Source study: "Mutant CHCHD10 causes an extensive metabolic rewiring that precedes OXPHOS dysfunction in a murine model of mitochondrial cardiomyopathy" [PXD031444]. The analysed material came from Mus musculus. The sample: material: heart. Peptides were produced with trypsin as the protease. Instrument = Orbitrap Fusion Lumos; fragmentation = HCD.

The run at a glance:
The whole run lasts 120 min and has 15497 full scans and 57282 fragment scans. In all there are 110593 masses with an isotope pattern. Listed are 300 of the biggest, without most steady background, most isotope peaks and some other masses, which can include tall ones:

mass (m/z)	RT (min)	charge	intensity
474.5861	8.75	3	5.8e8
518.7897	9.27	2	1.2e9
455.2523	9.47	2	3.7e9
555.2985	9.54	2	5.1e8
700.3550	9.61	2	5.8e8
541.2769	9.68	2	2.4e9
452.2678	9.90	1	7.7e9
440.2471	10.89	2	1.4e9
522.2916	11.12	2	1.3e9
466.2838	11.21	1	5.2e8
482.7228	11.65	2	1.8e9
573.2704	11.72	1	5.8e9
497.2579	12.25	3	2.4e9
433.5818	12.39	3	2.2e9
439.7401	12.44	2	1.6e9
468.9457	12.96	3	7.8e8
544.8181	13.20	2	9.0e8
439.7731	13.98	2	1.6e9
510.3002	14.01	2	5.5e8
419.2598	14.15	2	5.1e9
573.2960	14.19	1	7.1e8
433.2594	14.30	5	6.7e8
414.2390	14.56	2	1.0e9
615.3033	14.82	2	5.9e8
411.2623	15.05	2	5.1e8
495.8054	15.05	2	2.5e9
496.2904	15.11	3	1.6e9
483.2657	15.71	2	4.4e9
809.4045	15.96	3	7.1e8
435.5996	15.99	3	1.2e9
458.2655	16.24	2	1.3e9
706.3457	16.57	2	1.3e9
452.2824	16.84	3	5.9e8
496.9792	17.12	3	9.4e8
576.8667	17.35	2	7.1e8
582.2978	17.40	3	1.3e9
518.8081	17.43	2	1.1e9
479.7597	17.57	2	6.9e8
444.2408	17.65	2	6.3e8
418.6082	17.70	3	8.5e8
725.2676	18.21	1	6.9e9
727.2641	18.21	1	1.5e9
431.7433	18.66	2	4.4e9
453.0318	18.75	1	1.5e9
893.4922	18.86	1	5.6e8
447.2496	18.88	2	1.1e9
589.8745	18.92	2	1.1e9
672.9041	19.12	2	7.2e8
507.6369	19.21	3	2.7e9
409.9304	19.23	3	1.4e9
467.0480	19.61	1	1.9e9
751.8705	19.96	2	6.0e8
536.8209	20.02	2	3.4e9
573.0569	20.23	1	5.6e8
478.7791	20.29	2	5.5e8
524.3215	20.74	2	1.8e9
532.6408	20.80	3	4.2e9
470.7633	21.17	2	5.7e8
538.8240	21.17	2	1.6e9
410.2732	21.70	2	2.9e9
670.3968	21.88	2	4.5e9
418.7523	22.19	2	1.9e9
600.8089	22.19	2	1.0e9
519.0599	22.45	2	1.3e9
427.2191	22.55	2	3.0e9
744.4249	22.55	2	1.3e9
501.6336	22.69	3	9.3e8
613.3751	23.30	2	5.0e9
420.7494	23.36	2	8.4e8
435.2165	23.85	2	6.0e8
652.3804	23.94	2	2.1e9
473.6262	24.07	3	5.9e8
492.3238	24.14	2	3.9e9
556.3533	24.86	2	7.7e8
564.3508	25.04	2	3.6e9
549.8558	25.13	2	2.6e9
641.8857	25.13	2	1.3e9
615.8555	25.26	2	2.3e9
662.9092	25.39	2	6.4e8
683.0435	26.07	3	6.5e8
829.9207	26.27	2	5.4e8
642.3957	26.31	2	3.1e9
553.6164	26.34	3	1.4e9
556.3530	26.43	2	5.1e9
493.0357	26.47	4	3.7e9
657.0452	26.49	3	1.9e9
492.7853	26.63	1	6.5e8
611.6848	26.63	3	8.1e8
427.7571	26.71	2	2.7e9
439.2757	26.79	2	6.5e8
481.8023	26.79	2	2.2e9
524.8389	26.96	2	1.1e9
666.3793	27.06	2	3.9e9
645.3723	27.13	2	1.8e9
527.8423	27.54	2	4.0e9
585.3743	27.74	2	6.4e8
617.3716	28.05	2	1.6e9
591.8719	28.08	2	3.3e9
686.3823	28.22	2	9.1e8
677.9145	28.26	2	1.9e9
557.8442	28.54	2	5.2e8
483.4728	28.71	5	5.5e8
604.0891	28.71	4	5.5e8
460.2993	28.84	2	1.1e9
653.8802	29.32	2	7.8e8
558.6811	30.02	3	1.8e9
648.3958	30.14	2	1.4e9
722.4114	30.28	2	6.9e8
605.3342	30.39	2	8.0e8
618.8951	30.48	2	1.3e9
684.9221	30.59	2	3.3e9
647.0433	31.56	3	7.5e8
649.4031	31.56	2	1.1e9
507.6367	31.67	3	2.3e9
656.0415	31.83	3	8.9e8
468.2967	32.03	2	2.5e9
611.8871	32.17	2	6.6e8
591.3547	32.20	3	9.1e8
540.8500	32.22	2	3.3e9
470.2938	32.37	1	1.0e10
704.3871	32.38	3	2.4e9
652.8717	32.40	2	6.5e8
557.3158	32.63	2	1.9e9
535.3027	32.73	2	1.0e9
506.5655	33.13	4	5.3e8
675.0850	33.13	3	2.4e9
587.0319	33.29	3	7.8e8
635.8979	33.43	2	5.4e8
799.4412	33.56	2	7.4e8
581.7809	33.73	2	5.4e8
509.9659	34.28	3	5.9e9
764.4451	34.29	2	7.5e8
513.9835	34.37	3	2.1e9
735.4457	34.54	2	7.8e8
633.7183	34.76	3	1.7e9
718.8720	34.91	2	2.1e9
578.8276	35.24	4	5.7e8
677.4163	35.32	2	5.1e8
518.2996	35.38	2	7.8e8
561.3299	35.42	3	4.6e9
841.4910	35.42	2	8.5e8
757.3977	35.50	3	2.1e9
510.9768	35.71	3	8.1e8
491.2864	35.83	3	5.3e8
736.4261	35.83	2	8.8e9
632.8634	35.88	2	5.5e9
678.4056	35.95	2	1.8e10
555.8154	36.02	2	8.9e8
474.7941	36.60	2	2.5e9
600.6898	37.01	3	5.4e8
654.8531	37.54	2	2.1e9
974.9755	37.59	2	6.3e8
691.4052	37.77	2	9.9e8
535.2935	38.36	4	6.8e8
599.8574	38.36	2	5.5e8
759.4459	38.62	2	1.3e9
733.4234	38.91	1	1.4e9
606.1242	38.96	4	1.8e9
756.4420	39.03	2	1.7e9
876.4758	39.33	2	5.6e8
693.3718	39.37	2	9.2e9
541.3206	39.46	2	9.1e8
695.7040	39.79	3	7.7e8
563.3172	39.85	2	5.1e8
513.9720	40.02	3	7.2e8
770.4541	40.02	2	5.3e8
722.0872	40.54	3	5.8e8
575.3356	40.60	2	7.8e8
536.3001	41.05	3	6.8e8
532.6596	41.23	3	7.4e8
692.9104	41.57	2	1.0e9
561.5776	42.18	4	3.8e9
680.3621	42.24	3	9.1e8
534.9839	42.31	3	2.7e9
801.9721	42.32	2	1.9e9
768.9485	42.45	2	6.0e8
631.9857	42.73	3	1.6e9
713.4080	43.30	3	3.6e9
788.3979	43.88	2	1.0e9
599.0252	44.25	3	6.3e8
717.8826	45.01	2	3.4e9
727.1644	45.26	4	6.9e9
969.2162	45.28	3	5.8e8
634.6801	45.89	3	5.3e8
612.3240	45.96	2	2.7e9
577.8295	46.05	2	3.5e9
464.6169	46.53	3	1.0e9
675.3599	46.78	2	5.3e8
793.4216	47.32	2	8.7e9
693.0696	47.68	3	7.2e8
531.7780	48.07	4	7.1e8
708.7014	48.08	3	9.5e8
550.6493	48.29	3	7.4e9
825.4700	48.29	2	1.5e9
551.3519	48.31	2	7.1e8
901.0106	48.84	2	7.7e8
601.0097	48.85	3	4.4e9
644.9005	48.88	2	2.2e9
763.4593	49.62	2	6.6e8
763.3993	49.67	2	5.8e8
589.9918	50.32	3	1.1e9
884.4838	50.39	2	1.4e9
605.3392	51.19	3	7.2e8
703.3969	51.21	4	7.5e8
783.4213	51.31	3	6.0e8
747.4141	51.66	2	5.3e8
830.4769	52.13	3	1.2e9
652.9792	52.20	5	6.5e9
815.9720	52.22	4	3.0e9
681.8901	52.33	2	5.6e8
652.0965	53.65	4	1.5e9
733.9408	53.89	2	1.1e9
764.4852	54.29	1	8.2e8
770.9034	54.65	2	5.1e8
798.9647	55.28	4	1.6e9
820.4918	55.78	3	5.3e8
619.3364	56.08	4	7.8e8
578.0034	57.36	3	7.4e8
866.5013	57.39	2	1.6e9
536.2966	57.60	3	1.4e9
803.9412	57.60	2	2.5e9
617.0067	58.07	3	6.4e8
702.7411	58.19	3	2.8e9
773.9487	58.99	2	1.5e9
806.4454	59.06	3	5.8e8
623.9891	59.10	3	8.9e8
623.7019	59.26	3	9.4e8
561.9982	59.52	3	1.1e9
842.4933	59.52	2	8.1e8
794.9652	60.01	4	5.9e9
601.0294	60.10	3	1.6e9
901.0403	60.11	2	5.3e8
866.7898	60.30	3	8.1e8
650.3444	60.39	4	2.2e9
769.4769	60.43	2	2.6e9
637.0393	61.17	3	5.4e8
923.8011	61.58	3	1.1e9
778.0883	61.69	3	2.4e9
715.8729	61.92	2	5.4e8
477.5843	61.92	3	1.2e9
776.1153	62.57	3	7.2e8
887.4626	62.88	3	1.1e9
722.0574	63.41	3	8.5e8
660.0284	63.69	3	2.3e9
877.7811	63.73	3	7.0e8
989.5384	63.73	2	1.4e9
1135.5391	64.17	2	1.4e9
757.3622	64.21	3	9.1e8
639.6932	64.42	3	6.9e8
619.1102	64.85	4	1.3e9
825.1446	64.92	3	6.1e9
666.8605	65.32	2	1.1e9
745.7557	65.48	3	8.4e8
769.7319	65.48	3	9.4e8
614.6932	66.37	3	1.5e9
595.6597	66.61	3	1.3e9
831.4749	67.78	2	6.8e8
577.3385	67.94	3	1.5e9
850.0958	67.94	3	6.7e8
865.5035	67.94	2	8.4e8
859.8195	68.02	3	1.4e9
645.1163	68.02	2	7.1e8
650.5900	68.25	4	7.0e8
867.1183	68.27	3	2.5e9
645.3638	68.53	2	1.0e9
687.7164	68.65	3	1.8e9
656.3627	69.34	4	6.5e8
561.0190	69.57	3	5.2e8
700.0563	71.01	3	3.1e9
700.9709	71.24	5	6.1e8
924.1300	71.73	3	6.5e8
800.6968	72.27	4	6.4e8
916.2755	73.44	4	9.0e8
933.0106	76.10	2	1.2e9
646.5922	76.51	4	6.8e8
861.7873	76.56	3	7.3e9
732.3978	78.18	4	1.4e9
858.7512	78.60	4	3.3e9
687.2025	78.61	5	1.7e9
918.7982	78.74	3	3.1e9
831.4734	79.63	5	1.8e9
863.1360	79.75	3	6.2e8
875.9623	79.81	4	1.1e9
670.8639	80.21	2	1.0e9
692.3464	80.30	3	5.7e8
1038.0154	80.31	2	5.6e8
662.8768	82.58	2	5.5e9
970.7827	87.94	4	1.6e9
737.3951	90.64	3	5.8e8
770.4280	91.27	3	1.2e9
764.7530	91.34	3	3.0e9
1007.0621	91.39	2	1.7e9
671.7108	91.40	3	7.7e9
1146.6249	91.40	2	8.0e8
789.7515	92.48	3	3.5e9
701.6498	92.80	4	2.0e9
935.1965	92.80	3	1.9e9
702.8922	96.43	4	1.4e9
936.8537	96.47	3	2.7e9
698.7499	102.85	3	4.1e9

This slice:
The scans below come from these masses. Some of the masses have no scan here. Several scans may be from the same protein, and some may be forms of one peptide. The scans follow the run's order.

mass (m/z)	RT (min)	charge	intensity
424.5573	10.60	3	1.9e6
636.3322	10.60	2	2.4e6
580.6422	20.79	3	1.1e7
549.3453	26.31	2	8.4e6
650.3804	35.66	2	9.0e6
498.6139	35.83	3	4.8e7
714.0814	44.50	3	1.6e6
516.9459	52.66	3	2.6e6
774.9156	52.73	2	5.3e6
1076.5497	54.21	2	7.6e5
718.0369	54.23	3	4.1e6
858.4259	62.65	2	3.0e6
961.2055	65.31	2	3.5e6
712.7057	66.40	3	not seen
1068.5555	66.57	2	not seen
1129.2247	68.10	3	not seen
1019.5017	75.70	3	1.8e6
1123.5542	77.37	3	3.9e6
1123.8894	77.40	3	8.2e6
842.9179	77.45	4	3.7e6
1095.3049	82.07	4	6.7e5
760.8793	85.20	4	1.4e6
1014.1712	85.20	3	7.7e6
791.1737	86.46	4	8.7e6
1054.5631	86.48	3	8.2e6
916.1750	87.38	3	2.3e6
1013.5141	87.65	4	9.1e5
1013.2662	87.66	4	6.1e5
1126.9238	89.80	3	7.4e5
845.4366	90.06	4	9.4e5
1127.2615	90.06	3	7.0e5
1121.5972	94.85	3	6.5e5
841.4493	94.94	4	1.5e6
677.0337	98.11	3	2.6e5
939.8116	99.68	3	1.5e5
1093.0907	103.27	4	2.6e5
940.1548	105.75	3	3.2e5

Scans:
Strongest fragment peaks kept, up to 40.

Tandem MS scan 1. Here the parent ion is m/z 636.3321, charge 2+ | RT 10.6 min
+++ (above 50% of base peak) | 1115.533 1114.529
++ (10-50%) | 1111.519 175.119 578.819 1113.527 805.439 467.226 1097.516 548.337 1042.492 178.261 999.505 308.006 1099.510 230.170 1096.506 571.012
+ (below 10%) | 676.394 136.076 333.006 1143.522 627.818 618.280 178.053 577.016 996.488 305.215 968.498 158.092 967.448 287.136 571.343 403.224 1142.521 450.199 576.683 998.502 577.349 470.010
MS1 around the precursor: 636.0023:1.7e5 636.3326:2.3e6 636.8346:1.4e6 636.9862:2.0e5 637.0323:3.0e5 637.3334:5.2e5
Annotated peaks: y1 = 175.119, y3 = 467.226, y6^2 = 578.819, b2 = 548.337, b3 = 676.394, b4 = 805.439, b4^2 = 403.224, b5 = 968.498, y1-NH3 = 158.092, y2-NH3 = 287.136, y3-NH3 = 450.199, prec-NH3^2 = 627.818, imm(Y) = 136.076, intact tag = 305.215
Putative peptide: DK[TMTpro]QEYER [0.99]
Protein: Complement factor H (Cfh, P06909)

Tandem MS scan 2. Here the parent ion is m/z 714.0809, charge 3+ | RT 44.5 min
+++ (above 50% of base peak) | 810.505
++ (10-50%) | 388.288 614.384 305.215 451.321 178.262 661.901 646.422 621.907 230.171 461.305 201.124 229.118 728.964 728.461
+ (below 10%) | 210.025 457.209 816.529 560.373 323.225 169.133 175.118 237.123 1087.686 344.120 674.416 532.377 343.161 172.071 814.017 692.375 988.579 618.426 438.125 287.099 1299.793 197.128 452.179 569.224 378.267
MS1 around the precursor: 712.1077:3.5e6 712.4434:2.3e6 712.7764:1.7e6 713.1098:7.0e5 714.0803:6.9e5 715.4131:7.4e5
Annotated peaks: y1 = 451.321, y2 = 614.384, y4 = 810.505, y5^2 = 621.907, y7^2 = 728.461, b2 = 229.118, b3 = 343.161, a2 = 201.124, internal PV-CO = 169.133, internal NG = 172.071, internal PV = 197.128, internal NGD = 287.099, internal NGDG = 344.120, internal VK[TMTpro] = 532.377, internal NVK[TMTpro] = 646.422, intact tag = 305.215, y7^2 M+1 = 728.964
Putative peptide: VENGDGINVK[TMTpro]PVYK[TMTpro] [0.90] / VENGDGLNVK[TMTpro]PVYK[TMTpro] [0.10]
Leucine and isoleucine cannot be told apart here.
Protein: Complement factor H (Cfh, P06909)

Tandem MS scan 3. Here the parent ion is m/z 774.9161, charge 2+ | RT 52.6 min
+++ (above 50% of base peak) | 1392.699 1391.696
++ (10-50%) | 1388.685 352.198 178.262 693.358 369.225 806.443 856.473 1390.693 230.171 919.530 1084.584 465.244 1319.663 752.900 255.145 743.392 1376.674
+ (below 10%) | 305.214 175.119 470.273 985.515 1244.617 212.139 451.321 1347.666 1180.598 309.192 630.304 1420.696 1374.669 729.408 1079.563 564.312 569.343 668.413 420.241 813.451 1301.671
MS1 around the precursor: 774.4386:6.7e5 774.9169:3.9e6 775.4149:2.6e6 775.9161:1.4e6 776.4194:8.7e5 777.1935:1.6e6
Annotated peaks: y1 = 175.119, y3 = 369.225, y4 = 470.273, y5 = 630.304, y6 = 743.392, y7 = 856.473, y8 = 985.515, y9 = 1084.584, b1 = 465.244, b2 = 564.312, b3 = 693.358, b4 = 806.443, b5 = 919.530, b6 = 1079.563, b7 = 1180.598, y2-NH3 = 255.145, y3-NH3 = 352.198, intact tag = 305.214
Putative peptide: [TMTpro]-C[Carbamidomethyl]VEILC[Carbamidomethyl]TPPR [0.99]
Protein: Complement factor H (Cfh, P06909)

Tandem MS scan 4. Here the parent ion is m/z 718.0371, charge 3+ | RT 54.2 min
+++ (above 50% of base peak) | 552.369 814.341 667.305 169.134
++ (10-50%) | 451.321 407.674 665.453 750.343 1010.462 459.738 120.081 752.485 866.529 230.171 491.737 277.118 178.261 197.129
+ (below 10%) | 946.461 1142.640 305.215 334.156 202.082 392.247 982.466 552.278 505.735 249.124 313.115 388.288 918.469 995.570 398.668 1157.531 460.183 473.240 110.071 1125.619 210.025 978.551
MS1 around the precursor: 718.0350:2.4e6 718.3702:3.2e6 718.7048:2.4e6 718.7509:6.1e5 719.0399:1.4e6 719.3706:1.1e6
Annotated peaks: y1 = 451.321, y2 = 552.369, y3 = 665.453, y4 = 752.485, y5 = 866.529, y6 = 995.570, y7 = 1142.640, b1 = 392.247, b2 = 552.278, b3 = 667.305, b4 = 814.341, b6 = 1010.462, b7 = 1157.531, y6-NH3 = 978.551, y7-NH3 = 1125.619, b4-CH4SO = 750.343, b6-CH4SO = 946.461, a6 = 982.466, internal PV-CO = 169.134, internal PV = 197.129, internal NS = 202.082, internal FE-CO = 249.124, internal FE = 277.118, internal PVFE = 473.240, imm(F) = 120.081, intact tag = 305.215
Putative peptide: [TMTpro]-SC[Carbamidomethyl]DM[Oxidation]PVFENSITK[TMTpro] [0.99]
Protein: Complement factor H (Cfh, P06909)

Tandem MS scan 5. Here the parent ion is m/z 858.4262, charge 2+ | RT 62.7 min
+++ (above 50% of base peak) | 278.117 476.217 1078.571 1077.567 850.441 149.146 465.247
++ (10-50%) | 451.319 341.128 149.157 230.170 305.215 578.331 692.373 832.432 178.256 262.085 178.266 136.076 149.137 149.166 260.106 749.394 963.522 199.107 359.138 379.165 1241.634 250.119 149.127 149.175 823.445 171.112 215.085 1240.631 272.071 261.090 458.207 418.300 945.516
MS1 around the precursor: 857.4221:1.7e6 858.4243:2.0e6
Annotated peaks: y2 = 278.117, y3 = 379.165, y4 = 476.217, b1 = 465.247, b2 = 578.331, b3 = 692.373, b4 = 749.394, b5 = 850.441, b6 = 963.522, b7 = 1077.567, b8 = 1240.631, y2-H2O = 260.106, y4-H2O = 458.207, b5-H2O = 832.432, b6-H2O = 945.516, internal PT-CO = 171.112, internal PT = 199.107, internal TC[Carbamidomethyl] = 262.085, internal PTC[Carbamidomethyl]-H2O = 341.128, internal PTC[Carbamidomethyl] = 359.138, imm(Y) = 136.076, intact tag = 305.215, b7 M+1 = 1078.571, b8 M+1 = 1241.634
Putative peptide: [TMTpro]-C[Carbamidomethyl]INGTINYPTC[Carbamidomethyl]V [0.99]
Protein: Complement factor H (Cfh, P06909)

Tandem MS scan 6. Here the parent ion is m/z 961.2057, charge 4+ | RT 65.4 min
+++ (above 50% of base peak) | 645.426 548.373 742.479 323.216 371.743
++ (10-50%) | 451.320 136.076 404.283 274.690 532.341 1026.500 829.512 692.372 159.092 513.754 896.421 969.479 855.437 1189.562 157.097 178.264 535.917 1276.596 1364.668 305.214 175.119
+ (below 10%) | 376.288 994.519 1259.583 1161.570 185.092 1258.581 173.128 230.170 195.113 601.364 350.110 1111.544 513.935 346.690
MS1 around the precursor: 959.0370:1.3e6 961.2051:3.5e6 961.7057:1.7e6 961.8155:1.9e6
Annotated peaks: y1 = 451.320, y2 = 548.373, y2^2 = 274.690, y3 = 645.426, y3^2 = 323.216, y4 = 742.479, y4^2 = 371.743, y5 = 829.512, b1 = 404.283, b2 = 532.341, b3 = 692.372, b4 = 855.437, b5 = 969.479, b6 = 1026.500, b7 = 1189.562, b8 = 1276.596, y13-NH3^2 = 896.421, b8-H2O = 1258.581, a1 = 376.288, a7 = 1161.570, internal SP-CO = 157.097, internal SP = 185.092, internal PP = 195.113, imm(Y) = 136.076, imm(W) = 159.092, intact tag = 305.214, b8-H2O M+1 = 1259.583
Putative peptide: [TMTpro]-VQC[Carbamidomethyl]YNGYSLQNGQDTMTC[Carbamidomethyl]TENGWSPPPK[TMTpro] with an M+1 precursor [0.65] / [TMTpro]-VQC[Carbamidomethyl]YNGYSLQN[Deamidated]GQDTMTC[Carbamidomethyl]TENGWSPPPK[TMTpro] [0.10] / [TMTpro]-VQC[Carbamidomethyl]YNGYSLQNGQDTMTC[Carbamidomethyl]TEN[Deamidated]GWSPPPK[TMTpro] [0.10]
Deamidation and a 13C precursor both add about 1 Da.
Protein: Complement factor H (Cfh, P06909)

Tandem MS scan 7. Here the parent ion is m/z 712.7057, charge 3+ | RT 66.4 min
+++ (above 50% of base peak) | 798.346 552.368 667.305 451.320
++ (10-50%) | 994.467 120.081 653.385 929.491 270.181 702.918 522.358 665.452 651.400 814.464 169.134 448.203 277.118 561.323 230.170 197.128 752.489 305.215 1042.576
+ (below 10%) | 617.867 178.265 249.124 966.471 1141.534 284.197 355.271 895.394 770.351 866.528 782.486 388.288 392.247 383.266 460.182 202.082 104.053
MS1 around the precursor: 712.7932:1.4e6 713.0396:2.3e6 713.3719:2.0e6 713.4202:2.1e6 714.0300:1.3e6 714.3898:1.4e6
Compared with scan 4, the neutral mass is about 15.99 Da lighter. Shared peaks include that scan's b1, b3, y1, y2, y3, y4 and y5. Moved by the same mass: that scan's b4 to 798.346, b6 to 994.467, b7 to 1141.534.
Annotated peaks: y1 = 451.320, y2 = 552.368, y3 = 665.452, y4 = 752.489, y5 = 866.528, b1 = 392.247, b3 = 667.305, b4 = 798.346, b5 = 895.394, b6 = 994.467, b7 = 1141.534, a4 = 770.351, a6 = 966.471, internal PV-CO = 169.134, internal PV = 197.128, internal NS = 202.082, internal FE-CO = 249.124, internal FE = 277.118, imm(M) = 104.053, imm(F) = 120.081, intact tag = 305.215
Putative peptide: [TMTpro]-SC[Carbamidomethyl]DMPVFENSITK[TMTpro] [0.99]
Protein: Complement factor H (Cfh, P06909)

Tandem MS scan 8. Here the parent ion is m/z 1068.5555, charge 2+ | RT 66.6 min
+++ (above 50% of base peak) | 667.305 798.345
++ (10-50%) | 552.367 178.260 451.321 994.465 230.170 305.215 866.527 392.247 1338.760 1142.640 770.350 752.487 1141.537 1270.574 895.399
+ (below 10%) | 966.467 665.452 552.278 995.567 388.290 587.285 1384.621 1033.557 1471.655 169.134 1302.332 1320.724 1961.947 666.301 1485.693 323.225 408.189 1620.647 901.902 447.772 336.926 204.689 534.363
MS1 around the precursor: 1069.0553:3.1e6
The same neutral mass as scan 7, in a different charge state and at about the same time. Recurring here: that scan's b5, b6, b7, y1, y2, y3, y4 and y5.
Annotated peaks: y1 = 451.321, y2 = 552.367, y3 = 665.452, y4 = 752.487, y5 = 866.527, y6 = 995.567, y7 = 1142.640, y9 = 1338.760, b1 = 392.247, b2 = 552.278, b3 = 667.305, b4 = 798.345, b5 = 895.399, b6 = 994.465, b7 = 1141.537, b8 = 1270.574, b9 = 1384.621, b10 = 1471.655, y2-H2O = 534.363, a4 = 770.350, a6 = 966.467, internal PVFEN = 587.285, intact tag = 305.215
Putative peptide: [TMTpro]-SC[Carbamidomethyl]DMPVFENSITK[TMTpro] [0.99]
Protein: Complement factor H (Cfh, P06909)

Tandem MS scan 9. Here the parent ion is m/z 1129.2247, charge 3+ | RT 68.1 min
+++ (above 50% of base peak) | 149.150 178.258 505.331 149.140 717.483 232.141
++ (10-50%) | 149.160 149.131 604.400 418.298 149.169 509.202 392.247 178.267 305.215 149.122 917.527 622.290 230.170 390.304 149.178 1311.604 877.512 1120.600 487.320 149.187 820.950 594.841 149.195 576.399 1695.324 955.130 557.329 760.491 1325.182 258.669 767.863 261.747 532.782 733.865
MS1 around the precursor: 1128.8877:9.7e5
Annotated peaks: y2 = 232.141, b1 = 418.298, b2 = 505.331, b3 = 604.400, b4 = 717.483, b5 = 877.512, b7 = 1120.600, b2-H2O = 487.320, a1 = 390.304, a3 = 576.399, intact tag = 305.215
Putative peptide: [TMTpro]-LSVLC[Carbamidomethyl]QDNYLTQDSEEM[Oxidation]VC[Carbamidomethyl]K[TMTpro]DGR with an M+1 precursor [0.90]
Protein: Complement factor H (Cfh, P06909)

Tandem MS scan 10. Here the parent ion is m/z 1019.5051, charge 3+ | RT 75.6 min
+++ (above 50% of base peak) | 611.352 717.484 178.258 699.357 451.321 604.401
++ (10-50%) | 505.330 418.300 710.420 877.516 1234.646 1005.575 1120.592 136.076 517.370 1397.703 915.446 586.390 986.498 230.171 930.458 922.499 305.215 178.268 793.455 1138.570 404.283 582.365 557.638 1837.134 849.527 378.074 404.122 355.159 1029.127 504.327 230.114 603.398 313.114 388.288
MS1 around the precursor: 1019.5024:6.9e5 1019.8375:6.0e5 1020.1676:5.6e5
Annotated peaks: y1 = 451.321, y2 = 611.352, y3 = 710.420, y5 = 986.498, b1 = 418.300, b2 = 505.330, b3 = 604.401, b4 = 717.484, b5 = 877.516, b6 = 1005.575, b7 = 1120.592, b8 = 1234.646, b9 = 1397.703, y4-CH4SO = 793.455, y5-CH4SO = 922.499, y7-CH4SO = 1138.570, b3-H2O = 586.390, internal TQ = 230.114, internal C[Carbamidomethyl]QD = 404.122, imm(Y) = 136.076, intact tag = 305.215
Putative peptide: [TMTpro]-LSVLC[Carbamidomethyl]QDNYLTQDSEEM[Oxidation]VC[Carbamidomethyl]K[TMTpro] [0.99]
Protein: Complement factor H (Cfh, P06909)

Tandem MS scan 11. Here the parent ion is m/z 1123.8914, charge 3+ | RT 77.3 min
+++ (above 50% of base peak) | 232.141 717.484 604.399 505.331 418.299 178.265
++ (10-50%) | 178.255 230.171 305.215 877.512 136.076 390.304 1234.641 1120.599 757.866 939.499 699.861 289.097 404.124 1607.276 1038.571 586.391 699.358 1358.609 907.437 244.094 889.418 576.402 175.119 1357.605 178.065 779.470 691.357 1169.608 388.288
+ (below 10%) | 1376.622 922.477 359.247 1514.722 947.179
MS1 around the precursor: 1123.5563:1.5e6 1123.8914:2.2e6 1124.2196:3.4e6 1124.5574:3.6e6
Annotated peaks: y1 = 175.119, y2 = 232.141, y4 = 779.470, y5 = 939.499, y6 = 1038.571, y7 = 1169.608, y10 = 1514.722, y10^2 = 757.866, b1 = 418.299, b2 = 505.331, b3 = 604.399, b4 = 717.484, b5 = 877.512, b7 = 1120.599, b8 = 1234.641, y5-NH3 = 922.477, b3-H2O = 586.391, a1 = 390.304, a3 = 576.402, internal QD = 244.094, internal C[Carbamidomethyl]Q = 289.097, internal C[Carbamidomethyl]QD = 404.124, imm(Y) = 136.076, intact tag = 305.215
Putative peptide: [TMTpro]-LSVLC[Carbamidomethyl]QDNYLTQDSEEMVC[Carbamidomethyl]K[TMTpro]DGR with an M+1 precursor [0.98]
Protein: Complement factor H (Cfh, P06909)

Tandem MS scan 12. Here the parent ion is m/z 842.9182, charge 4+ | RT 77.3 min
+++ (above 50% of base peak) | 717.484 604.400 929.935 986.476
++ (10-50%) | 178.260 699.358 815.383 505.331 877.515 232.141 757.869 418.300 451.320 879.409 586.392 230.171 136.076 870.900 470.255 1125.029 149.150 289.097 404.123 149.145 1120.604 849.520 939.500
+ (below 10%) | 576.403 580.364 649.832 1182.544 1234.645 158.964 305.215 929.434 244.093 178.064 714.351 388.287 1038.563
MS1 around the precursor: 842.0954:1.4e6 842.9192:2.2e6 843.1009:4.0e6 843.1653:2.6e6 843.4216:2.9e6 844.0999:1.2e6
Compared with scan 10, this peptide measures about 312.15 Da heavier. The peaks in common include that scan's b1, b2, b3, b4, b5, b7 and b8.
Annotated peaks: y2 = 232.141, y5 = 939.500, y5^2 = 470.255, y6 = 1038.563, y8^2 = 649.832, y9^2 = 714.351, y10^2 = 757.869, y11^2 = 815.383, y12^2 = 879.409, y13^2 = 929.935, y14^2 = 986.476, y16^2 = 1125.029, y17^2 = 1182.544, b1 = 418.300, b2 = 505.331, b3 = 604.400, b4 = 717.484, b5 = 877.515, b7 = 1120.604, b8 = 1234.645, y12-NH3^2 = 870.900, b3-H2O = 586.392, a3 = 576.403, a5 = 849.520, internal QD = 244.093, internal C[Carbamidomethyl]Q = 289.097, internal C[Carbamidomethyl]QD = 404.123, imm(Y) = 136.076, intact tag = 305.215
Putative peptide: [TMTpro]-LSVLC[Carbamidomethyl]QDNYLTQDSEEMVC[Carbamidomethyl]K[TMTpro]DGR [0.99]
Protein: Complement factor H (Cfh, P06909)

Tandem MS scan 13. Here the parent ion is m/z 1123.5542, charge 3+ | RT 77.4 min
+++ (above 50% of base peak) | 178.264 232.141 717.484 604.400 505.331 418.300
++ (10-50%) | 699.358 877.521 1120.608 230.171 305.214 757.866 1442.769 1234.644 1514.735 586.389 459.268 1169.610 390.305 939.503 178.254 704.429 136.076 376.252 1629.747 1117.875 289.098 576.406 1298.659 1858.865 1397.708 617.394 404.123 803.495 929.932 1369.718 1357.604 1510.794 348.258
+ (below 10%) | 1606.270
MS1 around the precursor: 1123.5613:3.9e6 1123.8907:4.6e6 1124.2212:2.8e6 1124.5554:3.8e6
The same neutral mass as scan 12, at another charge and at about the same time. Recurring here: scan 12's b4, b5, b7, b8, y2, y5, y10^2 and y13^2.
Annotated peaks: y2 = 232.141, y5 = 939.503, y7 = 1169.610, y8 = 1298.659, y10 = 1514.735, y10^2 = 757.866, y11 = 1629.747, y13 = 1858.865, y13^2 = 929.932, b1 = 418.300, b2 = 505.331, b3 = 604.400, b4 = 717.484, b5 = 877.521, b7 = 1120.608, b8 = 1234.644, b9 = 1397.708, b10 = 1510.794, b3-H2O = 586.389, a1 = 390.305, a3 = 576.406, a9 = 1369.718, prec-NH3^3 = 1117.875, internal C[Carbamidomethyl]Q = 289.098, internal C[Carbamidomethyl]QD = 404.123, imm(Y) = 136.076, intact tag = 305.214
Putative peptide: [TMTpro]-LSVLC[Carbamidomethyl]QDNYLTQDSEEMVC[Carbamidomethyl]K[TMTpro]DGR [0.99]
Protein: Complement factor H (Cfh, P06909)

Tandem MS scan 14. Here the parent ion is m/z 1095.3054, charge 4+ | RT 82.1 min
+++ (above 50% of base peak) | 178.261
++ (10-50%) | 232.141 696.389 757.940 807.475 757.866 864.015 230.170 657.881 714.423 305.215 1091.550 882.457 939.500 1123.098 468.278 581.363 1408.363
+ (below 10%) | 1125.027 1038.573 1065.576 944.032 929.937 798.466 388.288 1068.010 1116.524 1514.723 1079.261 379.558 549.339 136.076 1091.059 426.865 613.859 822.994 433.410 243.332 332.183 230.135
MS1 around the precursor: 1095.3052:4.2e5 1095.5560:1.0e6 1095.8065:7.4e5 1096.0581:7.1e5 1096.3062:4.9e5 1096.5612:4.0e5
Against scan 12, the neutral mass is about 1009.55 Da heavier. The peaks in common include scan 12's y2, y5, y6, y10^2, y13^2 and y16^2.
Annotated peaks: y2 = 232.141, y5 = 939.500, y6 = 1038.573, y10 = 1514.723, y10^2 = 757.866, y13^2 = 929.937, y15^2 = 1068.010, y16^2 = 1125.027, b1 = 468.278, b2 = 581.363, b3 = 696.389, b5 = 882.457, b6^2 = 657.881, b7^2 = 714.423, b8^2 = 757.940, b9^2 = 807.475, b10^2 = 864.015, b11^2 = 944.032, b13^2 = 1065.576, y16-NH3^2 = 1116.524, b9-H2O^2 = 798.466, imm(Y) = 136.076, intact tag = 305.215
Putative peptide: [TMTpro]-YLDGEK[TMTpro]LSVLC[Carbamidomethyl]QDNYLTQDSEEMVC[Carbamidomethyl]K[TMTpro]DGR [0.99]
Protein: Complement factor H (Cfh, P06909)

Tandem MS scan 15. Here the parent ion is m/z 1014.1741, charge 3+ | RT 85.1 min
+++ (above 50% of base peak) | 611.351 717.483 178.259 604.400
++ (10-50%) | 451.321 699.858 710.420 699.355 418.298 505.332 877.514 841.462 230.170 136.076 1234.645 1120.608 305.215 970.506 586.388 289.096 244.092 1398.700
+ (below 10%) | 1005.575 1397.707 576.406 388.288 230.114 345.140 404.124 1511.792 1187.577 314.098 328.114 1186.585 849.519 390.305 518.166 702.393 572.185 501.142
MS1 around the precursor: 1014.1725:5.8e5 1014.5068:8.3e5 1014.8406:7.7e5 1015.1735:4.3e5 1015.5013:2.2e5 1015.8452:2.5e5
Compared with scan 10, this peptide measures about 15.99 Da lighter. The peaks in common include scan 10's b5, b6, b7, b8, b9, y1, y2 and y3. Moved by the same mass: that scan's y5 to 970.506.
Annotated peaks: y1 = 451.321, y2 = 611.351, y3 = 710.420, y4 = 841.462, y5 = 970.506, y7 = 1186.585, b1 = 418.298, b2 = 505.332, b3 = 604.400, b4 = 717.483, b5 = 877.514, b6 = 1005.575, b7 = 1120.608, b8 = 1234.645, b9 = 1397.707, b3-H2O = 586.388, a1 = 390.305, a3 = 576.406, a5 = 849.519, internal TQ = 230.114, internal QD = 244.092, internal C[Carbamidomethyl]Q = 289.096, internal TQD = 345.140, internal C[Carbamidomethyl]QD = 404.124, internal C[Carbamidomethyl]QDN = 518.166, imm(Y) = 136.076, intact tag = 305.215, b9 M+1 = 1398.700
Putative peptide: [TMTpro]-LSVLC[Carbamidomethyl]QDNYLTQDSEEMVC[Carbamidomethyl]K[TMTpro] [0.99]
Protein: Complement factor H (Cfh, P06909)

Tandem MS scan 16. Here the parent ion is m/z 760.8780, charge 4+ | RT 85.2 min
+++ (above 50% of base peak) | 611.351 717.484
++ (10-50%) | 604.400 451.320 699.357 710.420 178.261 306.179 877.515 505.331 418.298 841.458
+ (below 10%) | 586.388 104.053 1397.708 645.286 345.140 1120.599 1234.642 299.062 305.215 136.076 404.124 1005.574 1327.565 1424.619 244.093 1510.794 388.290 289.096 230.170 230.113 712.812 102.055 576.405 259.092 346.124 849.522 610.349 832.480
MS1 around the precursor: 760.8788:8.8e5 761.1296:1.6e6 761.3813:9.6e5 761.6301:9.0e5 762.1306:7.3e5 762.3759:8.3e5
The same neutral mass as scan 15, at another charge and at about the same time. Shared peaks include that scan's b6, b7, b8, b9, y1, y2, y3 and y4.
Annotated peaks: y1 = 451.320, y2 = 611.351, y2^2 = 306.179, y3 = 710.420, y4 = 841.458, b1 = 418.298, b2 = 505.331, b3 = 604.400, b4 = 717.484, b5 = 877.515, b6 = 1005.574, b7 = 1120.599, b8 = 1234.642, b9 = 1397.708, b10 = 1510.794, b3-H2O = 586.388, a3 = 576.405, a5 = 849.522, internal TQ = 230.113, internal QD = 244.093, internal EE = 259.092, internal C[Carbamidomethyl]Q = 289.096, internal TQD = 345.140, internal SEE = 346.124, internal C[Carbamidomethyl]QD = 404.124, imm(E) = 102.055, imm(M) = 104.053, imm(Y) = 136.076, intact tag = 305.215
Putative peptide: [TMTpro]-LSVLC[Carbamidomethyl]QDNYLTQDSEEMVC[Carbamidomethyl]K[TMTpro] [0.99]
Protein: Complement factor H (Cfh, P06909)

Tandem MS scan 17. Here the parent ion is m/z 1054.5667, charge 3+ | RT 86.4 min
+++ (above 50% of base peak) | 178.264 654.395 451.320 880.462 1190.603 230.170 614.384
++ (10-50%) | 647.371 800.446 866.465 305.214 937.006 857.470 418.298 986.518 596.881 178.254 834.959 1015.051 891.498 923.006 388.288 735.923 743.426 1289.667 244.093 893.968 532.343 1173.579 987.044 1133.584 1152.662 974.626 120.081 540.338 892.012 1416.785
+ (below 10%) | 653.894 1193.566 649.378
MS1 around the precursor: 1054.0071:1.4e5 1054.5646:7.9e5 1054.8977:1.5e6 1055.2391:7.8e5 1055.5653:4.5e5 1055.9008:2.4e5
Annotated peaks: y1 = 451.320, y2 = 614.384, y3 = 743.426, y4 = 857.470, y5 = 986.518, y6 = 1133.584, y7 = 1190.603, y8 = 1289.667, b1 = 418.298, b2 = 532.343, b3 = 647.371, b4^2 = 540.338, b5^2 = 596.881, b6^2 = 654.395, b7^2 = 735.923, b8^2 = 800.446, b9^2 = 880.462, b10^2 = 937.006, b12^2 = 1015.051, y7-NH3 = 1173.579, internal EN = 244.093, imm(F) = 120.081, intact tag = 305.214
Putative peptide: [TMTpro]-LNDK[TMTpro]LDYEC[Carbamidomethyl]LVGFENEYK[TMTpro] [0.99]
Protein: Complement factor H (Cfh, P06909)

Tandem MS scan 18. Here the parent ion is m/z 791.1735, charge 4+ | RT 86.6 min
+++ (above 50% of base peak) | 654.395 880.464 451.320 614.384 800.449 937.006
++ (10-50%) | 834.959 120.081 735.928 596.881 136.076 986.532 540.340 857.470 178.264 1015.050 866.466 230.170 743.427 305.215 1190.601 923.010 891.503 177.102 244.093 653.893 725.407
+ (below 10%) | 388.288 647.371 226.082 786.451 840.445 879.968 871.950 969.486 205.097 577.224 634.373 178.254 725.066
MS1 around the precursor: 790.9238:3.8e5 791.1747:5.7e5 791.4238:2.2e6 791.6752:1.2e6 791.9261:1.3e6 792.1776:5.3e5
The same neutral mass as scan 17, in a different charge state and at about the same time. Recurring here: that scan's b9^2, b10^2, b12^2, y1, y2, y3, y4 and y7.
Annotated peaks: y1 = 451.320, y2 = 614.384, y3 = 743.427, y4 = 857.470, y7 = 1190.601, b3 = 647.371, b4^2 = 540.340, b5^2 = 596.881, b6^2 = 654.395, b7^2 = 735.928, b8^2 = 800.449, b9^2 = 880.464, b10^2 = 937.006, b11^2 = 986.532, b12^2 = 1015.050, y4-NH3 = 840.445, y5-NH3 = 969.486, b9-NH3^2 = 871.950, internal GF-CO = 177.102, internal GF = 205.097, internal EN-H2O = 226.082, internal EN = 244.093, imm(F) = 120.081, imm(Y) = 136.076, intact tag = 305.215
Putative peptide: [TMTpro]-LNDK[TMTpro]LDYEC[Carbamidomethyl]LVGFENEYK[TMTpro] [0.99]
Protein: Complement factor H (Cfh, P06909)

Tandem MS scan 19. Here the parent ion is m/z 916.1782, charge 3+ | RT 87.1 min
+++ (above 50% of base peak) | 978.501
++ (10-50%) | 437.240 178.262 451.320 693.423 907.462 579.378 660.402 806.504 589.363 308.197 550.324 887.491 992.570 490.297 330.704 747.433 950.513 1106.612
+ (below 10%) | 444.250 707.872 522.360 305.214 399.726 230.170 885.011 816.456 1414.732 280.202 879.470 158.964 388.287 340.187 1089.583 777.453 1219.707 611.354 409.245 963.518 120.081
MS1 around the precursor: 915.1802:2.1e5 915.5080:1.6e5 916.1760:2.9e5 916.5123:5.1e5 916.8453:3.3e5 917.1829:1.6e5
Annotated peaks: y1 = 451.320, y2 = 522.360, y3 = 579.378, y4 = 693.423, y5 = 806.504, y7 = 992.570, y8 = 1106.612, y9 = 1219.707, y14^2 = 885.011, b2 = 490.297, b3 = 589.363, b4 = 660.402, b5 = 747.433, b6 = 907.462, b7 = 978.501, b11 = 1414.732, y8-NH3 = 1089.583, a6 = 879.470, internal PPL = 308.197, internal PLE = 340.187, internal PPLE = 437.240, internal PPLEI = 550.324, intact tag = 305.214
Putative peptide: [TMTpro]-GQVASC[Carbamidomethyl]APPLEILNGEINGAK[TMTpro] [0.99]
Protein: Complement factor H (Cfh, P06909)

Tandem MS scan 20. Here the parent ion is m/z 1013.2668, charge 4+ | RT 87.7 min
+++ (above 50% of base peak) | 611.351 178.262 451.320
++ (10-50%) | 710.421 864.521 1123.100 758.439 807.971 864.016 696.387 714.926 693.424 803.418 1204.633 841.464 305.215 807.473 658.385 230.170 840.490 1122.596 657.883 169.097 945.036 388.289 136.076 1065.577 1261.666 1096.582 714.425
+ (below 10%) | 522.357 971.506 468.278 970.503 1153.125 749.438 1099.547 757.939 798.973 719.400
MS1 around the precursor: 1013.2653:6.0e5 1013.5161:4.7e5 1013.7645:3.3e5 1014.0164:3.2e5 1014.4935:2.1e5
Against scan 14, the neutral mass is about 328.15 Da lighter. Shared peaks include scan 14's b1, b3, b6^2, b7^2, b8^2, b9^2, b10^2 and b13^2. Shifted by that mass: that scan's y5 to 611.351 (y2 here), y6 to 710.421 (y3 here).
Annotated peaks: y1 = 451.320, y2 = 611.351, y3 = 710.421, y4 = 841.464, y5 = 970.503, y6 = 1099.547, b1 = 468.278, b3 = 696.387, b6^2 = 657.883, b7^2 = 714.425, b8^2 = 757.939, b9^2 = 807.473, b10^2 = 864.016, b13^2 = 1065.577, b14^2 = 1122.596, imm(Y) = 136.076, intact tag = 305.215, b6^2 M+1 = 658.385, b9^2 M+1 = 807.971, b10^2 M+1 = 864.521, y5 M+1 = 971.506, b14^2 M+1 = 1123.100
Putative peptide: [TMTpro]-YLDGEK[TMTpro]LSVLC[Carbamidomethyl]QDNYLTQDSEEMVC[Carbamidomethyl]K[TMTpro] [0.99]
Protein: Complement factor H (Cfh, P06909)

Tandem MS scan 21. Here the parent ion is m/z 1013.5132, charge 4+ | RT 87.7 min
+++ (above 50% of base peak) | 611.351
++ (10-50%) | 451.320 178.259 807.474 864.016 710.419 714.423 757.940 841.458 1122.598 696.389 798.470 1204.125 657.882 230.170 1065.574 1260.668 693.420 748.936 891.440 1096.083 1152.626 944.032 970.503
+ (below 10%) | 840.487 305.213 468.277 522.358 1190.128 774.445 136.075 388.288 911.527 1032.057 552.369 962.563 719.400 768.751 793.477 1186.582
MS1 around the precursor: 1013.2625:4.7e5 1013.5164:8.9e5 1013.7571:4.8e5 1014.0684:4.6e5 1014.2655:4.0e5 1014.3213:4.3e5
Annotated peaks: y1 = 451.320, y2 = 611.351, y3 = 710.419, y4 = 841.458, y5 = 970.503, y7 = 1186.582, b1 = 468.277, b3 = 696.389, b6^2 = 657.882, b7^2 = 714.423, b8^2 = 757.940, b9^2 = 807.474, b10^2 = 864.016, b11^2 = 944.032, b13^2 = 1065.574, b14^2 = 1122.598, b15^2 = 1204.125, b16^2 = 1260.668, b8-H2O^2 = 748.936, b9-H2O^2 = 798.470, imm(Y) = 136.075, intact tag = 305.213
Putative peptide: [TMTpro]-YLDGEK[TMTpro]LSVLC[Carbamidomethyl]QDNYLTQDSEEMVC[Carbamidomethyl]K[TMTpro] with an M+1 precursor [0.80] / [TMTpro]-YLDGEK[TMTpro]LSVLC[Carbamidomethyl]QDNYLTQ[Deamidated]DSEEMVC[Carbamidomethyl]K[TMTpro] [0.20]
Deamidation and a 13C precursor both add about 1 Da.
Protein: Complement factor H (Cfh, P06909)

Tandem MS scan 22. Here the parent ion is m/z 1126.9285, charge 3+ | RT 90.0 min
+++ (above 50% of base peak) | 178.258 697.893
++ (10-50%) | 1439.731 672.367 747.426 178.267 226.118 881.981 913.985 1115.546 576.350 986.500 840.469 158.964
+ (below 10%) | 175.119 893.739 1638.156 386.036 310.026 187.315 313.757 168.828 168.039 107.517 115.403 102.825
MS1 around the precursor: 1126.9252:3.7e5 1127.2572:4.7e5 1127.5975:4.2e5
Annotated peaks: y1 = 175.119, y6 = 672.367, y8 = 986.500, y9 = 1115.546, y12 = 1439.731, b5^2 = 576.350, b7^2 = 697.893, b8^2 = 747.426, b9^2 = 840.469, b10^2 = 913.985, internal PQ = 226.118
Putative peptide: [TMTpro]-EK[TMTpro]LGDQDVWM[Oxidation]LPQVEWQPGETLR [0.90]
Protein: Large ribosomal subunit protein mL46 (Mrpl46, Q9EQI8)

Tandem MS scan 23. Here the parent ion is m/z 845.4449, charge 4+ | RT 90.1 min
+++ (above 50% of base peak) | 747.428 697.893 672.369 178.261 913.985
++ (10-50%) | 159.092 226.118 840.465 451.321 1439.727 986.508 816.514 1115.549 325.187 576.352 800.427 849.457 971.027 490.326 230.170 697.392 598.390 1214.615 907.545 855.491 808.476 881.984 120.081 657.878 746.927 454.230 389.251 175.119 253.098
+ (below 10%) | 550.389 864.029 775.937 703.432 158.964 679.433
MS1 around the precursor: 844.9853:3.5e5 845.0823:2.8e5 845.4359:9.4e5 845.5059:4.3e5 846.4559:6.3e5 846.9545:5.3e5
The same neutral mass as scan 22, at another charge and at about the same time. Recurring here: that scan's b8^2, b9^2, b10^2, y1, y6, y8, y9 and y12.
Annotated peaks: y1 = 175.119, y3 = 389.251, y6 = 672.369, y7 = 800.427, y8 = 986.508, y9 = 1115.549, y10 = 1214.615, y12 = 1439.727, b3^2 = 490.326, b5^2 = 576.352, b7^2 = 697.893, b8^2 = 747.428, b9^2 = 840.465, b10^2 = 913.985, internal PQ = 226.118, internal PQV = 325.187, internal PQVE = 454.230, imm(W) = 159.092
Putative peptide: [TMTpro]-EK[TMTpro]LGDQDVWM[Oxidation]LPQVEWQPGETLR [0.99]
Protein: Large ribosomal subunit protein mL46 (Mrpl46, Q9EQI8)

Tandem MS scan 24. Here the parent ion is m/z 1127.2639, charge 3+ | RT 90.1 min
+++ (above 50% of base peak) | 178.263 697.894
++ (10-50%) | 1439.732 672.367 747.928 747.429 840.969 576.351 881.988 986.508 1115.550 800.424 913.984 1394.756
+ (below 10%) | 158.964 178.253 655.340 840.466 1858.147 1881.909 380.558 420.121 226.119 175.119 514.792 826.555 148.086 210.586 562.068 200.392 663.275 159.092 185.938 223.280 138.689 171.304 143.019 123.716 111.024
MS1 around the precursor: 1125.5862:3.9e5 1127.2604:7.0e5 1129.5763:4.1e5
Annotated peaks: y1 = 175.119, y6 = 672.367, y7 = 800.424, y8 = 986.508, y9 = 1115.550, y12 = 1439.732, b5^2 = 576.351, b7^2 = 697.894, b8^2 = 747.429, b9^2 = 840.466, b10^2 = 913.984, y6-NH3 = 655.340, internal PQ = 226.119, imm(W) = 159.092, b8^2 M+1 = 747.928, b9^2 M+1 = 840.969
Putative peptide: [TMTpro]-EK[TMTpro]LGDQDVWM[Oxidation]LPQVEWQPGETLR with an M+1 precursor [0.95]
Protein: Large ribosomal subunit protein mL46 (Mrpl46, Q9EQI8)

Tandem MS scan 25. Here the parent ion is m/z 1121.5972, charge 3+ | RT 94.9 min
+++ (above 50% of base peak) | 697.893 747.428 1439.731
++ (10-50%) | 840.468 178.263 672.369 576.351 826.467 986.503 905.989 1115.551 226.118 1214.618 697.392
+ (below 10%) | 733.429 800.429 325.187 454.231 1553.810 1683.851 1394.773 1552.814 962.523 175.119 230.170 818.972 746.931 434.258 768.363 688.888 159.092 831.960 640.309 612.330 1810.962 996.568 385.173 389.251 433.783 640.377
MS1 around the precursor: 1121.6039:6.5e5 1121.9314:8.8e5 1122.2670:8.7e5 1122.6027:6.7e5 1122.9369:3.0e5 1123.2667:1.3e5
Against scan 23, this peptide measures about 15.98 Da lighter. The peaks in common include scan 23's y1, y3, y6, y7, y8, y9, y10 and y12. Moved by the same mass, divided by the ion's charge: that scan's b10^2 to 905.989.
Annotated peaks: y1 = 175.119, y3 = 389.251, y6 = 672.369, y7 = 800.429, y8 = 986.503, y9 = 1115.551, y10 = 1214.618, y12 = 1439.731, y13 = 1552.814, y14 = 1683.851, b1 = 434.258, b2^2 = 433.783, b5^2 = 576.351, b6^2 = 640.377, b7 = 1394.773, b7^2 = 697.893, b8^2 = 747.428, b9^2 = 840.468, b10 = 1810.962, b10^2 = 905.989, b11^2 = 962.523, b7-H2O^2 = 688.888, b9-NH3^2 = 831.960, internal PQ = 226.118, internal PQV = 325.187, internal PGET = 385.173, internal PQVE = 454.231, internal PQVEW = 640.309, internal PQVEWQ = 768.363, imm(W) = 159.092, y13 M+1 = 1553.810
Putative peptide: [TMTpro]-EK[TMTpro]LGDQDVWMLPQVEWQPGETLR [0.99]
Protein: Large ribosomal subunit protein mL46 (Mrpl46, Q9EQI8)

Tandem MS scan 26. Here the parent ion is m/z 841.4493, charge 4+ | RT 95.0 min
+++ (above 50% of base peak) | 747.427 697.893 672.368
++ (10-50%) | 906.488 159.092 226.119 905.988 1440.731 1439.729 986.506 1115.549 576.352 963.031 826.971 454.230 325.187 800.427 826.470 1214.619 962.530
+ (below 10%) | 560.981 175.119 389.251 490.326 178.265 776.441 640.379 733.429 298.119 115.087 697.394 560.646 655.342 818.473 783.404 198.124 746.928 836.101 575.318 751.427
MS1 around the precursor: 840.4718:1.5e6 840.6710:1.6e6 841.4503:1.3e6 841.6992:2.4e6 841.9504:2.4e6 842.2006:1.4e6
The same neutral mass as scan 25, at another charge and at about the same time. Recurring here: scan 25's y1, y3, y6, y7, y8, y9, y10 and y12.
Annotated peaks: y1 = 175.119, y3 = 389.251, y5 = 575.318, y6 = 672.368, y7 = 800.427, y8 = 986.506, y9 = 1115.549, y10 = 1214.619, y12 = 1439.729, b3^2 = 490.326, b5^2 = 576.352, b6^2 = 640.379, b7^2 = 697.893, b8^2 = 747.427, b10^2 = 905.988, b11^2 = 962.530, y6-NH3 = 655.342, y7-NH3 = 783.404, internal PQ-CO = 198.124, internal PQ = 226.119, internal PQV = 325.187, internal PQVE = 454.230, imm(W) = 159.092, b10^2 M+1 = 906.488, b11^2 M+1 = 963.031, y12 M+1 = 1440.731
Putative peptide: [TMTpro]-EK[TMTpro]LGDQDVWMLPQVEWQPGETLR [0.99]
Protein: Large ribosomal subunit protein mL46 (Mrpl46, Q9EQI8)

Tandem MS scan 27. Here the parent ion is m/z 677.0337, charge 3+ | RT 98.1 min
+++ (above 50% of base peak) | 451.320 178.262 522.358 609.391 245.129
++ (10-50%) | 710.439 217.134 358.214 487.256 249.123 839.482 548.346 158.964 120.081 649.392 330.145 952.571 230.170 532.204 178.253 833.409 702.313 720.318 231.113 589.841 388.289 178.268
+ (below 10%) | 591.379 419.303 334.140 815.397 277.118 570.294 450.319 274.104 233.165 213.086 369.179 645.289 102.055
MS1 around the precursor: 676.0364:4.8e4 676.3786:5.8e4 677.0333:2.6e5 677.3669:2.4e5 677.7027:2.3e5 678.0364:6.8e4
Annotated peaks: y1 = 451.320, y2 = 522.358, y3 = 609.391, y4 = 710.439, y5 = 839.482, y6 = 952.571, b2 = 277.118, b7 = 720.318, b8 = 833.409, y3-H2O = 591.379, y8-H2O^2 = 589.841, b3-H2O = 330.145, b5-H2O = 532.204, b6-H2O = 645.289, b7-H2O = 702.313, b8-H2O = 815.397, a1 = 102.055, a2 = 249.123, internal PF-CO = 217.134, internal PF = 245.129, internal ADS = 274.104, internal FAD = 334.140, internal IPF = 358.214, internal PFLE = 487.256, imm(F) = 120.081
Putative peptide: EFADSLGIPFLETSAK[TMTpro] [0.99]
Protein: Ras-related protein Rab-1A (Rab1a, P62821)

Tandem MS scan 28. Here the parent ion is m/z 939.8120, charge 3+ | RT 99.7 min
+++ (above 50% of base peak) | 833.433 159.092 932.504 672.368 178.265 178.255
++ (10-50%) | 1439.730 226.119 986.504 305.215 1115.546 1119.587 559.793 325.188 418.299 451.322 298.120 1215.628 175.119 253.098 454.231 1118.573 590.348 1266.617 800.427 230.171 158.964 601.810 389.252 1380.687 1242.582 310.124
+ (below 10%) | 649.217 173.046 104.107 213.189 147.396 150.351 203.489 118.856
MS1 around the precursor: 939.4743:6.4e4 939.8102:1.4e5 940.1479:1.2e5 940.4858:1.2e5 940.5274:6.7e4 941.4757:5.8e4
Relative to scan 23, this peptide measures about 561.34 Da lighter. Shared peaks include that scan's y1, y3, y6, y7, y8, y9 and y12.
Annotated peaks: y1 = 175.119, y3 = 389.252, y6 = 672.368, y7 = 800.427, y8 = 986.504, y9 = 1115.546, y12 = 1439.730, b1 = 418.299, b3 = 590.348, b5 = 833.433, b6 = 932.504, b7 = 1118.573, internal PQ = 226.119, internal PQV = 325.188, internal PQVE = 454.231, imm(W) = 159.092, intact tag = 305.215
Putative peptide: [TMTpro]-LGDQDVWM[Oxidation]LPQVEWQPGETLR [0.99]
Protein: Large ribosomal subunit protein mL46 (Mrpl46, Q9EQI8)

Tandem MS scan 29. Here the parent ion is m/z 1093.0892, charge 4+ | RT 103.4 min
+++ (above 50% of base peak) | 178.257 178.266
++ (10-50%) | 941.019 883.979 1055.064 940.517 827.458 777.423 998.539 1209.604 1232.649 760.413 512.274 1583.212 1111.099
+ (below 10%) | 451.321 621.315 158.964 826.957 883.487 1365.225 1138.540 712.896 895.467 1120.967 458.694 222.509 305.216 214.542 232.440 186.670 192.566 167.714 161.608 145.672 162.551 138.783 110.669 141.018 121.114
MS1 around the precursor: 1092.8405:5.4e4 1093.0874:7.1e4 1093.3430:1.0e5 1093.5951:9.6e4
Annotated peaks: y1 = 451.321, b3 = 621.315, b7^2 = 712.896, b8^2 = 777.423, b9^2 = 826.957, b10^2 = 883.979, b11^2 = 940.517, b14^2 = 1111.099, b16^2 = 1232.649, internal PVLSD = 512.274, intact tag = 305.216, b9^2 M+1 = 827.458, b11^2 M+1 = 941.019
Putative peptide: [TMTpro]-SNDK[TMTpro]ELEEVNLNNIQDIPIPVLSDLC[Carbamidomethyl]EAM[Oxidation]K[TMTpro] [0.90]
Protein: Tropomodulin-4 (Tmod4, Q9JLH8)

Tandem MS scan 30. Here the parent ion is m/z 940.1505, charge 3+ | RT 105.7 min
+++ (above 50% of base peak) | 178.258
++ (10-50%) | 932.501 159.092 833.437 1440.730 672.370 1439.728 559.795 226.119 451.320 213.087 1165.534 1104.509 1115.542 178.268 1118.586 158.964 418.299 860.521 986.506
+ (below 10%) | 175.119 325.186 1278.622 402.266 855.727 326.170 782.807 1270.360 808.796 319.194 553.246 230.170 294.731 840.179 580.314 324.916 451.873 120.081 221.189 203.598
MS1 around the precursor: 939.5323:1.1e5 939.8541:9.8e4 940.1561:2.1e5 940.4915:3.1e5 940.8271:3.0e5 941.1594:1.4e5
Annotated peaks: y1 = 175.119, y6 = 672.370, y8 = 986.506, y9 = 1115.542, y12 = 1439.728, b1 = 418.299, b5 = 833.437, b6 = 932.501, b7 = 1118.586, internal PQV = 325.186, imm(W) = 159.092, y12 M+1 = 1440.730
Putative peptide: [TMTpro]-LGDQDVWM[Oxidation]LPQVEWQPGETLR with an M+1 precursor [0.90]
Protein: Large ribosomal subunit protein mL46 (Mrpl46, Q9EQI8)

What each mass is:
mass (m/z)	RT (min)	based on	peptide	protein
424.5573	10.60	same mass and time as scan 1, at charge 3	DK[TMTpro]QEYER	Cfh
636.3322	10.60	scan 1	DK[TMTpro]QEYER	Cfh
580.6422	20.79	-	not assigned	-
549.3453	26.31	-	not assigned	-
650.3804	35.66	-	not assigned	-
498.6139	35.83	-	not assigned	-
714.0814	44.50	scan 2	VENGDGINVK[TMTpro]PVYK[TMTpro]	Cfh
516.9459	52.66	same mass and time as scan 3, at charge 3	[TMTpro]-C[Carbamidomethyl]VEILC[Carbamidomethyl]TPPR	Cfh
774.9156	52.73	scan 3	[TMTpro]-C[Carbamidomethyl]VEILC[Carbamidomethyl]TPPR	Cfh
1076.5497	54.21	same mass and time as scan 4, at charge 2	[TMTpro]-SC[Carbamidomethyl]DM[Oxidation]PVFENSITK[TMTpro]	Cfh
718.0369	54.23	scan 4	[TMTpro]-SC[Carbamidomethyl]DM[Oxidation]PVFENSITK[TMTpro]	Cfh
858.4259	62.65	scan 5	[TMTpro]-C[Carbamidomethyl]INGTINYPTC[Carbamidomethyl]V	Cfh
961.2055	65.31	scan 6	[TMTpro]-VQC[Carbamidomethyl]YNGYSLQNGQDTMTC[Carbamidomethyl]TENGWSPPPK[TMTpro] with an M+1 precursor (uncertain)	Cfh
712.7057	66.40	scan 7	[TMTpro]-SC[Carbamidomethyl]DMPVFENSITK[TMTpro]	Cfh
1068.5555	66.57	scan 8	[TMTpro]-SC[Carbamidomethyl]DMPVFENSITK[TMTpro]	Cfh
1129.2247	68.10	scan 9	[TMTpro]-LSVLC[Carbamidomethyl]QDNYLTQDSEEM[Oxidation]VC[Carbamidomethyl]K[TMTpro]DGR with an M+1 precursor	Cfh
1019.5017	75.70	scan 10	[TMTpro]-LSVLC[Carbamidomethyl]QDNYLTQDSEEM[Oxidation]VC[Carbamidomethyl]K[TMTpro]	Cfh
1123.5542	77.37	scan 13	[TMTpro]-LSVLC[Carbamidomethyl]QDNYLTQDSEEMVC[Carbamidomethyl]K[TMTpro]DGR	Cfh
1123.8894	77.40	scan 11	[TMTpro]-LSVLC[Carbamidomethyl]QDNYLTQDSEEMVC[Carbamidomethyl]K[TMTpro]DGR with an M+1 precursor	Cfh
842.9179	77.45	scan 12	[TMTpro]-LSVLC[Carbamidomethyl]QDNYLTQDSEEMVC[Carbamidomethyl]K[TMTpro]DGR	Cfh
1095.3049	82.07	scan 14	[TMTpro]-YLDGEK[TMTpro]LSVLC[Carbamidomethyl]QDNYLTQDSEEMVC[Carbamidomethyl]K[TMTpro]DGR	Cfh
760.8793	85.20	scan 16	[TMTpro]-LSVLC[Carbamidomethyl]QDNYLTQDSEEMVC[Carbamidomethyl]K[TMTpro]	Cfh
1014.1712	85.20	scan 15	[TMTpro]-LSVLC[Carbamidomethyl]QDNYLTQDSEEMVC[Carbamidomethyl]K[TMTpro]	Cfh
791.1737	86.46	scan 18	[TMTpro]-LNDK[TMTpro]LDYEC[Carbamidomethyl]LVGFENEYK[TMTpro]	Cfh
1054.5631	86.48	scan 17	[TMTpro]-LNDK[TMTpro]LDYEC[Carbamidomethyl]LVGFENEYK[TMTpro]	Cfh
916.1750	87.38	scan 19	[TMTpro]-GQVASC[Carbamidomethyl]APPLEILNGEINGAK[TMTpro]	Cfh
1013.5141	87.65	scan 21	[TMTpro]-YLDGEK[TMTpro]LSVLC[Carbamidomethyl]QDNYLTQDSEEMVC[Carbamidomethyl]K[TMTpro] with an M+1 precursor (uncertain)	Cfh
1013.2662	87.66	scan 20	[TMTpro]-YLDGEK[TMTpro]LSVLC[Carbamidomethyl]QDNYLTQDSEEMVC[Carbamidomethyl]K[TMTpro]	Cfh
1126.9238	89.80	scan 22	[TMTpro]-EK[TMTpro]LGDQDVWM[Oxidation]LPQVEWQPGETLR	Mrpl46
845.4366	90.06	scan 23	[TMTpro]-EK[TMTpro]LGDQDVWM[Oxidation]LPQVEWQPGETLR	Mrpl46
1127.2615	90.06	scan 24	[TMTpro]-EK[TMTpro]LGDQDVWM[Oxidation]LPQVEWQPGETLR with an M+1 precursor	Mrpl46
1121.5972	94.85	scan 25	[TMTpro]-EK[TMTpro]LGDQDVWMLPQVEWQPGETLR	Mrpl46
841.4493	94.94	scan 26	[TMTpro]-EK[TMTpro]LGDQDVWMLPQVEWQPGETLR	Mrpl46
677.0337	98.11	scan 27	EFADSLGIPFLETSAK[TMTpro]	Rab1a
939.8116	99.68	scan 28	[TMTpro]-LGDQDVWM[Oxidation]LPQVEWQPGETLR	Mrpl46
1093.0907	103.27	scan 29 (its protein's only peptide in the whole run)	[TMTpro]-SNDK[TMTpro]ELEEVNLNNIQDIPIPVLSDLC[Carbamidomethyl]EAM[Oxidation]K[TMTpro]	Tmod4 (rests on one peptide)
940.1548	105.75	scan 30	[TMTpro]-LGDQDVWM[Oxidation]LPQVEWQPGETLR with an M+1 precursor	Mrpl46

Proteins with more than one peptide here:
- Scans 1, 2, 3, 4, 5, 6, 7, 8, 9, 10, 11, 12, 13, 14, 15, 16, 17, 18, 19, 20 and 21: 12 peptides of Complement factor H (Cfh, P06909). These scans cover residues 205-228, 414-441, 508-520, 528-545, 624-644, 782-788, 826-854 and 1223-1234 of its 1234 residues.
- Scans 22, 23, 24, 25, 26, 28 and 30: 2 peptides of Large ribosomal subunit protein mL46 (Mrpl46, Q9EQI8). These scans cover residues 161-183 of its 283 residues.